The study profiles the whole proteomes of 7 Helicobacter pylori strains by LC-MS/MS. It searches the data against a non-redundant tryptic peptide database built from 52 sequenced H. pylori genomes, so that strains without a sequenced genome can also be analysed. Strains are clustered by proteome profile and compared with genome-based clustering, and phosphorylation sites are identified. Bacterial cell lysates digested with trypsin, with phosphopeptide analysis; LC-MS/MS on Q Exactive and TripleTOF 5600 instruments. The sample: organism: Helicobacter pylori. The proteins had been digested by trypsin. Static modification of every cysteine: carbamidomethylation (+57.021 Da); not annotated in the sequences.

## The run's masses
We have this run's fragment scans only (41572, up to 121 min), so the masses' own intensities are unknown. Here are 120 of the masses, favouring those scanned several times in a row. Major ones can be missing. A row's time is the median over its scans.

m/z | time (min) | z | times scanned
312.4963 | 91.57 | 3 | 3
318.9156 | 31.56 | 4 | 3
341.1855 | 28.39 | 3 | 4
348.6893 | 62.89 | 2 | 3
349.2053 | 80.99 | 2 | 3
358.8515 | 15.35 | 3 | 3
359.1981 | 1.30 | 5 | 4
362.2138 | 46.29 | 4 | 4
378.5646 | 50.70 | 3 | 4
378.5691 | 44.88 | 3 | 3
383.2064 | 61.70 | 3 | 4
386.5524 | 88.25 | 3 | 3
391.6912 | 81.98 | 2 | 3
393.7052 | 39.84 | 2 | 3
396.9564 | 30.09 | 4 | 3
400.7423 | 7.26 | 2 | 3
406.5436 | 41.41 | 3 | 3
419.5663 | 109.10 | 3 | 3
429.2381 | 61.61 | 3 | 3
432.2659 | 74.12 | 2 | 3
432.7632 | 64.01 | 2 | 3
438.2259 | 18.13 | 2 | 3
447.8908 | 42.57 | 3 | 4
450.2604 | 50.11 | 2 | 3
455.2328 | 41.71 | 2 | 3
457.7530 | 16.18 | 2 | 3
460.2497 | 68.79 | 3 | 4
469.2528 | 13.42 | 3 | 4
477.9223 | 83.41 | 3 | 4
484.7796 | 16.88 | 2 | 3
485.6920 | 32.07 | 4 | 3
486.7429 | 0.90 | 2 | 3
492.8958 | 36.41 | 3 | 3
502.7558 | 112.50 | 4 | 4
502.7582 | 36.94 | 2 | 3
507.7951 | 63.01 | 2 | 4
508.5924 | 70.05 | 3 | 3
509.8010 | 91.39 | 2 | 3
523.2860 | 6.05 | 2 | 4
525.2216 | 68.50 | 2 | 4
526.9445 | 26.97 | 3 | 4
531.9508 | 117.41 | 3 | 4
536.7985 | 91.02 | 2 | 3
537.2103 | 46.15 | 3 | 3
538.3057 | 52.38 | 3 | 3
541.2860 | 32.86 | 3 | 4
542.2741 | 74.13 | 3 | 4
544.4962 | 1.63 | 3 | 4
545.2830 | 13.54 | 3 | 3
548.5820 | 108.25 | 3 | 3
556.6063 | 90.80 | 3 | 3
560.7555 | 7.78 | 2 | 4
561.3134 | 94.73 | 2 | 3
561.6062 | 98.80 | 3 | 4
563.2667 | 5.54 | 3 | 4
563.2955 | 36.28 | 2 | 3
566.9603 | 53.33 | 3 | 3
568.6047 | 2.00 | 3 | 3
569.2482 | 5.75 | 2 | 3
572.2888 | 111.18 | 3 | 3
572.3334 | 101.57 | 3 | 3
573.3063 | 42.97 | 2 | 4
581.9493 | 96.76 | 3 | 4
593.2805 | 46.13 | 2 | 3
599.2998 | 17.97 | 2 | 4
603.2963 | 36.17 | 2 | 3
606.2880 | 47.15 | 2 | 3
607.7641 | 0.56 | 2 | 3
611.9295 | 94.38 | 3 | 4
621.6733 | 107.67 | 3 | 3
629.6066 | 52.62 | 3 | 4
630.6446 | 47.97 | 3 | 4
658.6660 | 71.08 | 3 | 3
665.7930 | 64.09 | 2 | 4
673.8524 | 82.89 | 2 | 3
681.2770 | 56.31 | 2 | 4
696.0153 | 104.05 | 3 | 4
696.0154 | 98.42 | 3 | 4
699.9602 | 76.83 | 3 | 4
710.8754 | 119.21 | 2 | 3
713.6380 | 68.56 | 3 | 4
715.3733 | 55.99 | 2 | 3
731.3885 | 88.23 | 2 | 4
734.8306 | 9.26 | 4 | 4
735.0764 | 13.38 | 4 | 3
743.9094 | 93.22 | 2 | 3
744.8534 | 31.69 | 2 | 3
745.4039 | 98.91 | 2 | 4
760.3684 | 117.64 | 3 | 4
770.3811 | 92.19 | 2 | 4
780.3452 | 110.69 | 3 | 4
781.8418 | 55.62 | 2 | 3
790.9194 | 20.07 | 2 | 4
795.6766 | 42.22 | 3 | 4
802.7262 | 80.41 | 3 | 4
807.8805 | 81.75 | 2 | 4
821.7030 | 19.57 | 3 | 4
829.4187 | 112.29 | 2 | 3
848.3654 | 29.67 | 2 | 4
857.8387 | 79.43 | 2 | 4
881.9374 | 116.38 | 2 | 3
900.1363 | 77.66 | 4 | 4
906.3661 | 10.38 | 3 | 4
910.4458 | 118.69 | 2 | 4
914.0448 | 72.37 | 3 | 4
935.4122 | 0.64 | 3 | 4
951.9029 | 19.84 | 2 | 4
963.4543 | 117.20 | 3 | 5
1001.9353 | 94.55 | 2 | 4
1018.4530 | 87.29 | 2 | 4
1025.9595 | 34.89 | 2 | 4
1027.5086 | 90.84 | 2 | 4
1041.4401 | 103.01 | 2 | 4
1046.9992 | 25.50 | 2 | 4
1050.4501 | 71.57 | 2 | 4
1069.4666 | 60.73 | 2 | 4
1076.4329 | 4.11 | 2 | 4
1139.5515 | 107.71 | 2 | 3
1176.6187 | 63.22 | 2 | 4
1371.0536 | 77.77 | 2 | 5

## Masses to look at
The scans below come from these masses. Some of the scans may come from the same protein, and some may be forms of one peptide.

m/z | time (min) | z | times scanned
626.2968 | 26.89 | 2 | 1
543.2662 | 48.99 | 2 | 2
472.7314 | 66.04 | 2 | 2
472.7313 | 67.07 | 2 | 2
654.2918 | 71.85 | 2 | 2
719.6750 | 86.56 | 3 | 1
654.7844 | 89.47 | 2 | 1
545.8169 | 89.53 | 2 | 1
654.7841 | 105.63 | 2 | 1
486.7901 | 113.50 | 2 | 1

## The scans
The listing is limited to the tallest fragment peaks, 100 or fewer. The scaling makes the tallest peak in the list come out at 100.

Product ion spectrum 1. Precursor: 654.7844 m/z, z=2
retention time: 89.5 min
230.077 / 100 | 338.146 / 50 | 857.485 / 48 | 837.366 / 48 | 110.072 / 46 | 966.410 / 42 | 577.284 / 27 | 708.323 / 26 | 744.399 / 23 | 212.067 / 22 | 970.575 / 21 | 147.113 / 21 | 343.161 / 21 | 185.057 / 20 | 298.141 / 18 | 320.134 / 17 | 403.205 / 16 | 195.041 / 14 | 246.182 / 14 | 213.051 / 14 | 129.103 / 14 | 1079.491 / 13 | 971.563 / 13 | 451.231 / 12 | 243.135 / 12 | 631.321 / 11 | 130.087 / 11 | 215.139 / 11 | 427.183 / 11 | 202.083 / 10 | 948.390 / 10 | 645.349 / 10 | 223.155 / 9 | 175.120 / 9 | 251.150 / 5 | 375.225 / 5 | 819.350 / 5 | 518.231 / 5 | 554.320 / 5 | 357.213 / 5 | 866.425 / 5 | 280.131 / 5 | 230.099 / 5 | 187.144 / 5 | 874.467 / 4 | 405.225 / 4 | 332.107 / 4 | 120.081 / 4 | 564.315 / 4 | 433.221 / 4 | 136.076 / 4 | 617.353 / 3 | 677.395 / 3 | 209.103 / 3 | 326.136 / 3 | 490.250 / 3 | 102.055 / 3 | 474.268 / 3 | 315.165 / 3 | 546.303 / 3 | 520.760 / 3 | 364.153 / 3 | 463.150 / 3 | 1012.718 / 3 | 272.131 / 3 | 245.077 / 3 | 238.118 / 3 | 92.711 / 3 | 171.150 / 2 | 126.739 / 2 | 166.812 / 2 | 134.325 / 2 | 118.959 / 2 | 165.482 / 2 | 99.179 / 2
Hits:
1) DNLEEMSDEVK (confident)
Protein: CvpA family protein (F7218_00235, A0A7K1NYQ1)
Fragment annotation: 102.055 is immonium E, 129.103 is y1-H2O, 130.087 is y1-NH3, 147.113 is y1, 202.083 is a2, 212.067 is b2-H2O, 213.051 is b2-NH3, 215.139 is internal-LE-CO, 230.077 is b2, 243.135 is internal-LE, 245.077 is internal-DE, 246.182 is y2, 315.165 is a3, 326.136 is b3-NH3, 332.107 is internal-SDE, 343.161 is b3, 357.213 is y3-H2O, 375.225 is y3, 463.150 is internal-EMSD, 490.250 is y4, 577.284 is y5, 708.323 is y6, 819.350 is y7-H2O, 837.366 is y7, 948.390 is y8-H2O, 966.410 is y8, 1079.491 is y9
Another precursor seems to contribute: EAHIILLDNNR (2+, m/z 654.36): 175.120 is y1, 338.146 is b3, 403.205 is y3, 451.231 is b4, 518.231 is y4, 564.315 is b5, 677.395 is b6, 744.399 is y6, 857.485 is y7

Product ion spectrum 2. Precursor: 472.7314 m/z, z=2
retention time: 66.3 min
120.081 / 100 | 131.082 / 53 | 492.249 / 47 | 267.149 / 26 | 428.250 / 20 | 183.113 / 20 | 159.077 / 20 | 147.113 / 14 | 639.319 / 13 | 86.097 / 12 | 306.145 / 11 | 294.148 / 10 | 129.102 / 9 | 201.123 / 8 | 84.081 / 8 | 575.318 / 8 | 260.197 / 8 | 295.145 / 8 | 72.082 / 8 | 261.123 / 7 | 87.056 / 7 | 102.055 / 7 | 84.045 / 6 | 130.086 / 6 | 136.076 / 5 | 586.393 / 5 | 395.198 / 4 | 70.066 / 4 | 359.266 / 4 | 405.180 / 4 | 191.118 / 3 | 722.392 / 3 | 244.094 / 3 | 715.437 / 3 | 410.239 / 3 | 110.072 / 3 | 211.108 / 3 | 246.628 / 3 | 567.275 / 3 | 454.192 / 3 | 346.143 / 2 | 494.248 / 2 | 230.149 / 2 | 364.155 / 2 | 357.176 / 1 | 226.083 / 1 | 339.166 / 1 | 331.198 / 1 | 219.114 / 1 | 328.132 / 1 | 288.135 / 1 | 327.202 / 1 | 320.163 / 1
Hits:
1) SAFFPTM[Oxidation]K (confident)
Protein: CvpA family protein (F7218_00235, A0A7K1NYQ1)
Fragment annotation: 70.066 is immonium P, 84.081 is immonium K-NH3, 120.081 is immonium F, 129.102 is y1-H2O, 130.086 is y1-NH3, 131.082 is a2, 147.113 is y1, 159.077 is b2, 191.118 is internal-AF-CO, 219.114 is internal-AF, 230.149 is y2-CH4SO, 246.628 is y4++, 267.149 is internal-FF-CO, 288.135 is b3-H2O, 294.148 is y2, 295.145 is internal-FF, 306.145 is b3, 320.163 is y5++, 328.132 is internal-PTM[Oxidation]-H2O, 331.198 is y3-CH4SO, 346.143 is internal-PTM[Oxidation], 395.198 is y3, 428.250 is y4-CH4SO, 492.249 is y4, 575.318 is y5-CH4SO, 639.319 is y5, 722.392 is y6-CH4SO

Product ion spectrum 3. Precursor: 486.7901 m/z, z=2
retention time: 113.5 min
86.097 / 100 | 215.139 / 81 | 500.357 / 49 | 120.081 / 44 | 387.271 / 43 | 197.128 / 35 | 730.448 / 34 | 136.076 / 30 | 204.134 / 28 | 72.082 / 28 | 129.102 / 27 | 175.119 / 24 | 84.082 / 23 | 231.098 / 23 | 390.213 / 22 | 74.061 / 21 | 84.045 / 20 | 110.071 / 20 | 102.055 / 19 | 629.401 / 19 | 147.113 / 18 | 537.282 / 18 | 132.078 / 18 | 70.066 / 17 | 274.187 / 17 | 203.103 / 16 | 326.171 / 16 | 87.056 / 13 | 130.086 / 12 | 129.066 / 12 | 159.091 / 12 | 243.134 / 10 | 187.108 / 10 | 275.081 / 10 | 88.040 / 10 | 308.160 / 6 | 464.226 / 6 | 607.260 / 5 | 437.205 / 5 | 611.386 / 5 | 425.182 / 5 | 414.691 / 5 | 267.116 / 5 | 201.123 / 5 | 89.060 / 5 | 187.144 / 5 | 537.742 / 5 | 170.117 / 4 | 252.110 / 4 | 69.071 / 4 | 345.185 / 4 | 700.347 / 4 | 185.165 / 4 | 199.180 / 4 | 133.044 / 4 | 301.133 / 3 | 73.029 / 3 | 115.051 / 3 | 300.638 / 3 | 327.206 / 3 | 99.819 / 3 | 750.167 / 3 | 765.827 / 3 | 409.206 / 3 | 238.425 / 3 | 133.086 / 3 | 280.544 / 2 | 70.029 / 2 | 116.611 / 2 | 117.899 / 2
Hits:
1) EITEILVR (confident)
Protein: Cell division protein FstI (BIZ48_02280, A0A1Q9JAI1)
Fragment annotation: 72.082 is immonium V, 74.061 is immonium T, 84.045 is immonium E-H2O, 86.097 is immonium L/I, 102.055 is a1, 175.119 is y1, 203.103 is internal-TE-CO, 215.139 is a2, 231.098 is internal-TE, 243.134 is b2, 274.187 is y2, 326.171 is b3-H2O, 387.271 is y3, 500.357 is y4, 611.386 is y5-H2O, 629.401 is y5, 730.448 is y6

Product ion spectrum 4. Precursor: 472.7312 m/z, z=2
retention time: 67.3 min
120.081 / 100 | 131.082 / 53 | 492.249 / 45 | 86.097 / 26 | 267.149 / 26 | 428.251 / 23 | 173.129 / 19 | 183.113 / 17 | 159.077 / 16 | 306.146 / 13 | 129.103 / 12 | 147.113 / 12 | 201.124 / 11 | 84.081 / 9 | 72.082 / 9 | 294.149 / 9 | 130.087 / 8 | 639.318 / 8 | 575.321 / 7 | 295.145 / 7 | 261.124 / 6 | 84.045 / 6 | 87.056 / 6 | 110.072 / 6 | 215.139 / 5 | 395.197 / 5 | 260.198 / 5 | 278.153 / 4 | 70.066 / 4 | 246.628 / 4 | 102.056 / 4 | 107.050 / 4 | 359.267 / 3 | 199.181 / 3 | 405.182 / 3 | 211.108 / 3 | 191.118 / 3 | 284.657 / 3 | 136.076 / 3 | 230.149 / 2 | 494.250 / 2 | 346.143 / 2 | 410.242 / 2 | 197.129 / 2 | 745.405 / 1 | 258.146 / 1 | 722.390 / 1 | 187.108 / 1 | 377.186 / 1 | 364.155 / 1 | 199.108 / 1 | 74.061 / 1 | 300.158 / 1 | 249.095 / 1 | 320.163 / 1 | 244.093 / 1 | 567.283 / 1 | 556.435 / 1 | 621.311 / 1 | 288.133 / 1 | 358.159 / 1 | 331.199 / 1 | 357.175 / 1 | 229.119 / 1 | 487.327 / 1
The same precursor as scan 2. The peaks in common include that scan's b3, y1, y2, y3, y4, y4++, y5 and y5++.
Hits:
1) SAFFPTM[Oxidation]K (confident)
Protein: CvpA family protein (F7218_00235, A0A7K1NYQ1)
Fragment annotation: 70.066 is immonium P, 74.061 is immonium T, 84.081 is immonium K-NH3, 120.081 is immonium F, 129.103 is y1-H2O, 130.087 is y1-NH3, 131.082 is a2, 147.113 is y1, 159.077 is b2, 199.108 is internal-PT, 230.149 is y2-CH4SO, 246.628 is y4++, 267.149 is internal-FF-CO, 278.153 is a3, 288.133 is b3-H2O, 294.149 is y2, 295.145 is internal-FF, 306.146 is b3, 320.163 is y5++, 331.199 is y3-CH4SO, 346.143 is internal-PTM[Oxidation], 377.186 is y3-H2O, 395.197 is y3, 428.251 is y4-CH4SO, 492.249 is y4, 575.321 is y5-CH4SO, 621.311 is y5-H2O, 639.318 is y5, 722.390 is y6-CH4SO

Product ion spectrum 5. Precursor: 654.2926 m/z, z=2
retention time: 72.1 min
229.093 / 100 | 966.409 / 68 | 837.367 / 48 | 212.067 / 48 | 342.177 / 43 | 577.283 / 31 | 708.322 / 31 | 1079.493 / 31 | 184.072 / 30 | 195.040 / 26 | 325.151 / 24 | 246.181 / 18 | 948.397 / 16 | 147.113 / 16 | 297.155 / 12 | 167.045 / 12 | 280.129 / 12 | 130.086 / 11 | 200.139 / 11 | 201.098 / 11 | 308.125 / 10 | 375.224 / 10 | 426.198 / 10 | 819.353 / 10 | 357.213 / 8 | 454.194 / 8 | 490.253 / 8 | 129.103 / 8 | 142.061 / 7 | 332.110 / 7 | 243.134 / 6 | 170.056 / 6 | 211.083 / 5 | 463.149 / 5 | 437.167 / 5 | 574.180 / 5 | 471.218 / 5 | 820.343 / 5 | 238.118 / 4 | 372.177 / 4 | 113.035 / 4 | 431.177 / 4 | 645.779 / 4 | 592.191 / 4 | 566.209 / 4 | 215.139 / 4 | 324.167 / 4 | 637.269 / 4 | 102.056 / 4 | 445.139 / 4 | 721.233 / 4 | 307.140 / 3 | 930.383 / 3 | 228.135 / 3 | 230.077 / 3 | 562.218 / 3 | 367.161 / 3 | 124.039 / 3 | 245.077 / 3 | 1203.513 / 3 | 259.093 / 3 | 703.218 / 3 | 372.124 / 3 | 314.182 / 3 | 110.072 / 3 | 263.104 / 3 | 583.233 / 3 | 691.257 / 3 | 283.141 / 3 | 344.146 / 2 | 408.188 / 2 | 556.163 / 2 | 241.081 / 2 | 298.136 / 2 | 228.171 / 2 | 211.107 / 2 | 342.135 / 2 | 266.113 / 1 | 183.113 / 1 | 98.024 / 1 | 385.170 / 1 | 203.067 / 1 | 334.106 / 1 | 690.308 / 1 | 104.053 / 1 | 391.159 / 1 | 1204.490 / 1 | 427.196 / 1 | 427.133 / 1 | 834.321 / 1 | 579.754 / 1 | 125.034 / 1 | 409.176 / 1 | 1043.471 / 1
Hits:
1) INNELDDEAM[Oxidation]K (fairly confident)
Protein: DUF262 domain-containing protein (RGC63_00420, A0AAW9KNF7)
Fragment annotation: 102.056 is immonium E, 104.053 is immonium M, 129.103 is y1-H2O, 130.086 is y1-NH3, 147.113 is y1, 200.139 is a2, 211.107 is b2-NH3, 228.135 is b2, 314.182 is a3, 324.167 is b3-H2O, 325.151 is b3-NH3, 342.177 is b3, 344.146 is internal-LDD, 454.194 is b4-NH3, 463.149 is internal-DEAM[Oxidation], 471.218 is b4, 645.779 is p-NH3++, 819.353 is y7-H2O, 820.343 is y7-NH3, 837.367 is y7, 948.397 is y8-H2O, 966.409 is y8

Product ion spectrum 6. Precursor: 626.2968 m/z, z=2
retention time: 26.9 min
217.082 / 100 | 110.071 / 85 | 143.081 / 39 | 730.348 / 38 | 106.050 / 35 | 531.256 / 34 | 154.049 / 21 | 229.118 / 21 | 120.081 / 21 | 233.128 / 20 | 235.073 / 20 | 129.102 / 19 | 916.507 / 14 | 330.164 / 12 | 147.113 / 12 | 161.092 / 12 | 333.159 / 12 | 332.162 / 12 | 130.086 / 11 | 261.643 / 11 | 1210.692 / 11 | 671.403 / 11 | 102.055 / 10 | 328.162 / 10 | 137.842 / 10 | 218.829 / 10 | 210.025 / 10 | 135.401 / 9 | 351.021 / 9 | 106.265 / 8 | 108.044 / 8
Hits: unassigned

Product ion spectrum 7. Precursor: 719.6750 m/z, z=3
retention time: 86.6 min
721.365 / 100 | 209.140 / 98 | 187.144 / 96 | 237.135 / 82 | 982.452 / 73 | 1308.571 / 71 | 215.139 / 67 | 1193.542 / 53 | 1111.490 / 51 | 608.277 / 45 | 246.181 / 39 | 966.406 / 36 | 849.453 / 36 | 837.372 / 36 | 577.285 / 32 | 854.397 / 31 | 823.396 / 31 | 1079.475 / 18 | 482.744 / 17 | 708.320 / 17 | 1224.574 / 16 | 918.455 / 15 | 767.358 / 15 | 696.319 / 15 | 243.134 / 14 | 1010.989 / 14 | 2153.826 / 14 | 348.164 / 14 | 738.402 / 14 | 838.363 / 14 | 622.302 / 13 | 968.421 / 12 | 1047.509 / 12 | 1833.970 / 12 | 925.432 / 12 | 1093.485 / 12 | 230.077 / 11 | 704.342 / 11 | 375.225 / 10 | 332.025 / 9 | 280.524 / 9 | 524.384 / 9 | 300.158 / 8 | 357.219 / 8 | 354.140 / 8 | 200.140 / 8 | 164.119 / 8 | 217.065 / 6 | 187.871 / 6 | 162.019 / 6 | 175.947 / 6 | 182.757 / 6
Relative to scan 1, the neutral mass is about 848.45 Da heavier. Recurring here: scan 1's y2, y3, y5, y6, y7, y8 and y9.
Hits:
1) HVEQNLKDNLEEMSDEVK (confident)
Protein: CvpA family protein (F7218_00235, A0A7K1NYQ1)
Fragment annotation: 209.140 is a2, 215.139 is internal-LE-CO, 230.077 is internal-DN, 237.135 is b2, 243.134 is internal-LE, 246.181 is y2, 348.164 is b3-H2O, 357.219 is y3-H2O, 375.225 is y3, 482.744 is b8++, 577.285 is y5, 608.277 is b5, 704.342 is b6-NH3, 708.320 is y6, 721.365 is b6, 823.396 is y14-H2O++, 837.372 is y7, 849.453 is b7, 966.406 is y8, 1079.475 is y9, 1193.542 is y10, 1308.571 is y11

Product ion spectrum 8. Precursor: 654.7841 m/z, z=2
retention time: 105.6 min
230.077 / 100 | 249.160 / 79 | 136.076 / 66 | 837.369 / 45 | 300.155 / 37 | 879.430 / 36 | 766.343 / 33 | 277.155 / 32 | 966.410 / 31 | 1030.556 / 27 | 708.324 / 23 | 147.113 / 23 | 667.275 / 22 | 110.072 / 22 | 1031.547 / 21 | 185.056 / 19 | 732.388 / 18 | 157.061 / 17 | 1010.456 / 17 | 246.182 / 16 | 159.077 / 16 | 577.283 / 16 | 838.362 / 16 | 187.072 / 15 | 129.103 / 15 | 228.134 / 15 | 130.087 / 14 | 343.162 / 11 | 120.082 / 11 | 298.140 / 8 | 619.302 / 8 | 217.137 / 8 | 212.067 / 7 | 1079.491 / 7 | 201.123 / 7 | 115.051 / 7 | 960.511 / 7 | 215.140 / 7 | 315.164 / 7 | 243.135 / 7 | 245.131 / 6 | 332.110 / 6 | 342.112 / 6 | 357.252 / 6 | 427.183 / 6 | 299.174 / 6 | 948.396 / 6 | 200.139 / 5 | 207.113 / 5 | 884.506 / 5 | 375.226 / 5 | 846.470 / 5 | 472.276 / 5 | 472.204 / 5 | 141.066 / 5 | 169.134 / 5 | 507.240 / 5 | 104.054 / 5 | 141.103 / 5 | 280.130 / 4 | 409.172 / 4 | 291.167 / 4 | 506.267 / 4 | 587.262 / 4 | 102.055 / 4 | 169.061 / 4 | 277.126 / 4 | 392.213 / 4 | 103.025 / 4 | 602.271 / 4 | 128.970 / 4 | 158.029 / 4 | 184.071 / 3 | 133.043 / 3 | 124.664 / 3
The same precursor as scan 1, but 16 min later. Shared peaks include that scan's y1, y2, y3, y5, y6, y7, y8 and y9.
Hits:
1) DNLEEMSDEVK (confident)
Protein: CvpA family protein (F7218_00235, A0A7K1NYQ1)
Fragment annotation: 102.055 is immonium E, 104.054 is immonium M, 129.103 is y1-H2O, 130.087 is y1-NH3, 147.113 is y1, 212.067 is b2-H2O, 230.077 is b2, 246.182 is y2, 315.164 is a3, 332.110 is internal-SDE, 343.162 is b3, 375.226 is y3, 472.204 is b4, 577.283 is y5, 708.324 is y6, 837.369 is y7, 948.396 is y8-H2O, 966.410 is y8, 1079.491 is y9
Another precursor seems to contribute: GELMLVCDTSGK (2+, m/z 655.31): 187.072 is b2, 291.167 is y3, 300.155 is b3, 392.213 is y4, 507.240 is y5, 667.275 is y6, 766.343 is y7, 879.430 is y8

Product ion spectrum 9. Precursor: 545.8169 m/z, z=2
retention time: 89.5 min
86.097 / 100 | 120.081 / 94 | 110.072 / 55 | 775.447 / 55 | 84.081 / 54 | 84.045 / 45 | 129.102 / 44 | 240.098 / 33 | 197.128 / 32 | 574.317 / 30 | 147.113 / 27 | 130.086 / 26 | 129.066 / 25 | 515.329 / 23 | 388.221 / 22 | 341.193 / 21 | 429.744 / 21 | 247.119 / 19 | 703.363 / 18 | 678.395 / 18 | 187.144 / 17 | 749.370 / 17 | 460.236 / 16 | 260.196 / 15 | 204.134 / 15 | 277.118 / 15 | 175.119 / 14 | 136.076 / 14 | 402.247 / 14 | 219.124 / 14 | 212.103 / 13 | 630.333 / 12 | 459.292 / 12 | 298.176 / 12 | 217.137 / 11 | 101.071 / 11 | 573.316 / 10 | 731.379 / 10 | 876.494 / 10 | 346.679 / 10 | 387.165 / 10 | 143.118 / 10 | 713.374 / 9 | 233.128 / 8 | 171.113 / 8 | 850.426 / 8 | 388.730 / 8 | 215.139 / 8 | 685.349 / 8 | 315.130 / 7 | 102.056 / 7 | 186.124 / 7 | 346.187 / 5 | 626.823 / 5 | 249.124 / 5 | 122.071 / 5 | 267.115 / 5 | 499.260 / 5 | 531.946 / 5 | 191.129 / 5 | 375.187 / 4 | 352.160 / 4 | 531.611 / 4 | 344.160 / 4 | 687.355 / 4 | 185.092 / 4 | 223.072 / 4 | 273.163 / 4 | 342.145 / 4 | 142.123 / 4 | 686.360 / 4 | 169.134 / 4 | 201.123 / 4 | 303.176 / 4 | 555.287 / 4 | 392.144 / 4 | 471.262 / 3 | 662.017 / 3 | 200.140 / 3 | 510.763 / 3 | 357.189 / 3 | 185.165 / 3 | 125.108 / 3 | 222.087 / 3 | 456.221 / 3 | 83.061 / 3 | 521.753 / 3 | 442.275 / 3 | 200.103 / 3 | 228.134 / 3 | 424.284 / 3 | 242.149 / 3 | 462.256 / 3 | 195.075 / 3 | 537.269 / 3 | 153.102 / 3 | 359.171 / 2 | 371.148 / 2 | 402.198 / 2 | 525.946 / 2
Hits:
1) LTTPYLVQR (confident)
Protein: Cell division protein FstI (BIZ48_02280, A0A1Q9JAI1)
Fragment annotation: 84.045 is immonium Q-NH3, 86.097 is immonium L/I, 101.071 is immonium Q, 136.076 is immonium Y, 175.119 is y1, 187.144 is a2, 197.128 is b2-H2O, 215.139 is b2, 298.176 is b3-H2O, 303.176 is y2, 388.221 is y6++, 402.247 is y3, 429.744 is y7-H2O++, 515.329 is y4, 678.395 is y5, 775.447 is y6, 876.494 is y7

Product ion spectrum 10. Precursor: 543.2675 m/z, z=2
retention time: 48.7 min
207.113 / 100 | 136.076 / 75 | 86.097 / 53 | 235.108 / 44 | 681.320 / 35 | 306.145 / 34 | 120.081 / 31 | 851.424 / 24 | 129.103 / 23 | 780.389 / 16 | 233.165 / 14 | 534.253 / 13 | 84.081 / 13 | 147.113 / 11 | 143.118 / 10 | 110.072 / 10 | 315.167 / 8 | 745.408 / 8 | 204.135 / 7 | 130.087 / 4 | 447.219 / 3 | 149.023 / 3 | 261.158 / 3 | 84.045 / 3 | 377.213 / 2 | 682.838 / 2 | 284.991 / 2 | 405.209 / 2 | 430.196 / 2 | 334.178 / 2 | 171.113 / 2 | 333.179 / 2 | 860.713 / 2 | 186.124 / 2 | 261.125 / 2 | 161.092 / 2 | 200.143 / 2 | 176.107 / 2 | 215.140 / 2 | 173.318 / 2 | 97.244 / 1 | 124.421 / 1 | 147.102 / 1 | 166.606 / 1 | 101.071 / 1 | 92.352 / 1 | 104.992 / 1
Hits:
1) AYAVFSNEGK (confident)
Protein: Cell division protein FstI (BIZ48_02280, A0A1Q9JAI1)
Fragment annotation: 84.045 is immonium E-H2O, 84.081 is immonium K-NH3, 120.081 is immonium F, 129.103 is y1-H2O, 130.087 is y1-NH3, 136.076 is immonium Y, 143.118 is internal-AV-CO, 147.113 is y1, 171.113 is internal-AV, 186.124 is y2-H2O, 204.135 is y2, 207.113 is a2, 235.108 is b2, 306.145 is b3, 315.167 is y3-H2O, 333.179 is y3, 334.178 is internal-YAV, 405.209 is b4, 430.196 is y4-NH3, 447.219 is y4, 534.253 is y5, 681.320 is y6, 780.389 is y7, 851.424 is y8

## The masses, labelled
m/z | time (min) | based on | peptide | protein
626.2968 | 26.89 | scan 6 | unknown | -
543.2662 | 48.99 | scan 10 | AYAVFSNEGK | Cell division protein FstI (A0A1Q9JAI1)
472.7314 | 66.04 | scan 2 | SAFFPTM[Oxidation]K | CvpA family protein (A0A7K1NYQ1)
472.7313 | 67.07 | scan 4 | SAFFPTM[Oxidation]K | CvpA family protein (A0A7K1NYQ1)
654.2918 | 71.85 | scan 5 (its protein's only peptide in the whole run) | INNELDDEAM[Oxidation]K | DUF262 domain-containing protein (A0AAW9KNF7) (rests on one peptide)
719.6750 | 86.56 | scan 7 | HVEQNLKDNLEEMSDEVK | CvpA family protein (A0A7K1NYQ1)
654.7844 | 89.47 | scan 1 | DNLEEMSDEVK | CvpA family protein (A0A7K1NYQ1)
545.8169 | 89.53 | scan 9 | LTTPYLVQR | Cell division protein FstI (A0A1Q9JAI1)
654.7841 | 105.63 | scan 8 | DNLEEMSDEVK | CvpA family protein (A0A7K1NYQ1)
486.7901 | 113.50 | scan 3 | EITEILVR | Cell division protein FstI (A0A1Q9JAI1)

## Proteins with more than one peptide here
- Scans 1, 2, 4, 7 and 8: 3 peptides of CvpA family protein (F7218_00235, A0A7K1NYQ1). These scans cover residues 141-148 and 162-179 of its 233 residues.
- Scans 3, 9 and 10: 3 peptides of Cell division protein FstI (BIZ48_02280, A0A1Q9JAI1). These scans cover residues 455-473 and 586-593 of its 615 residues.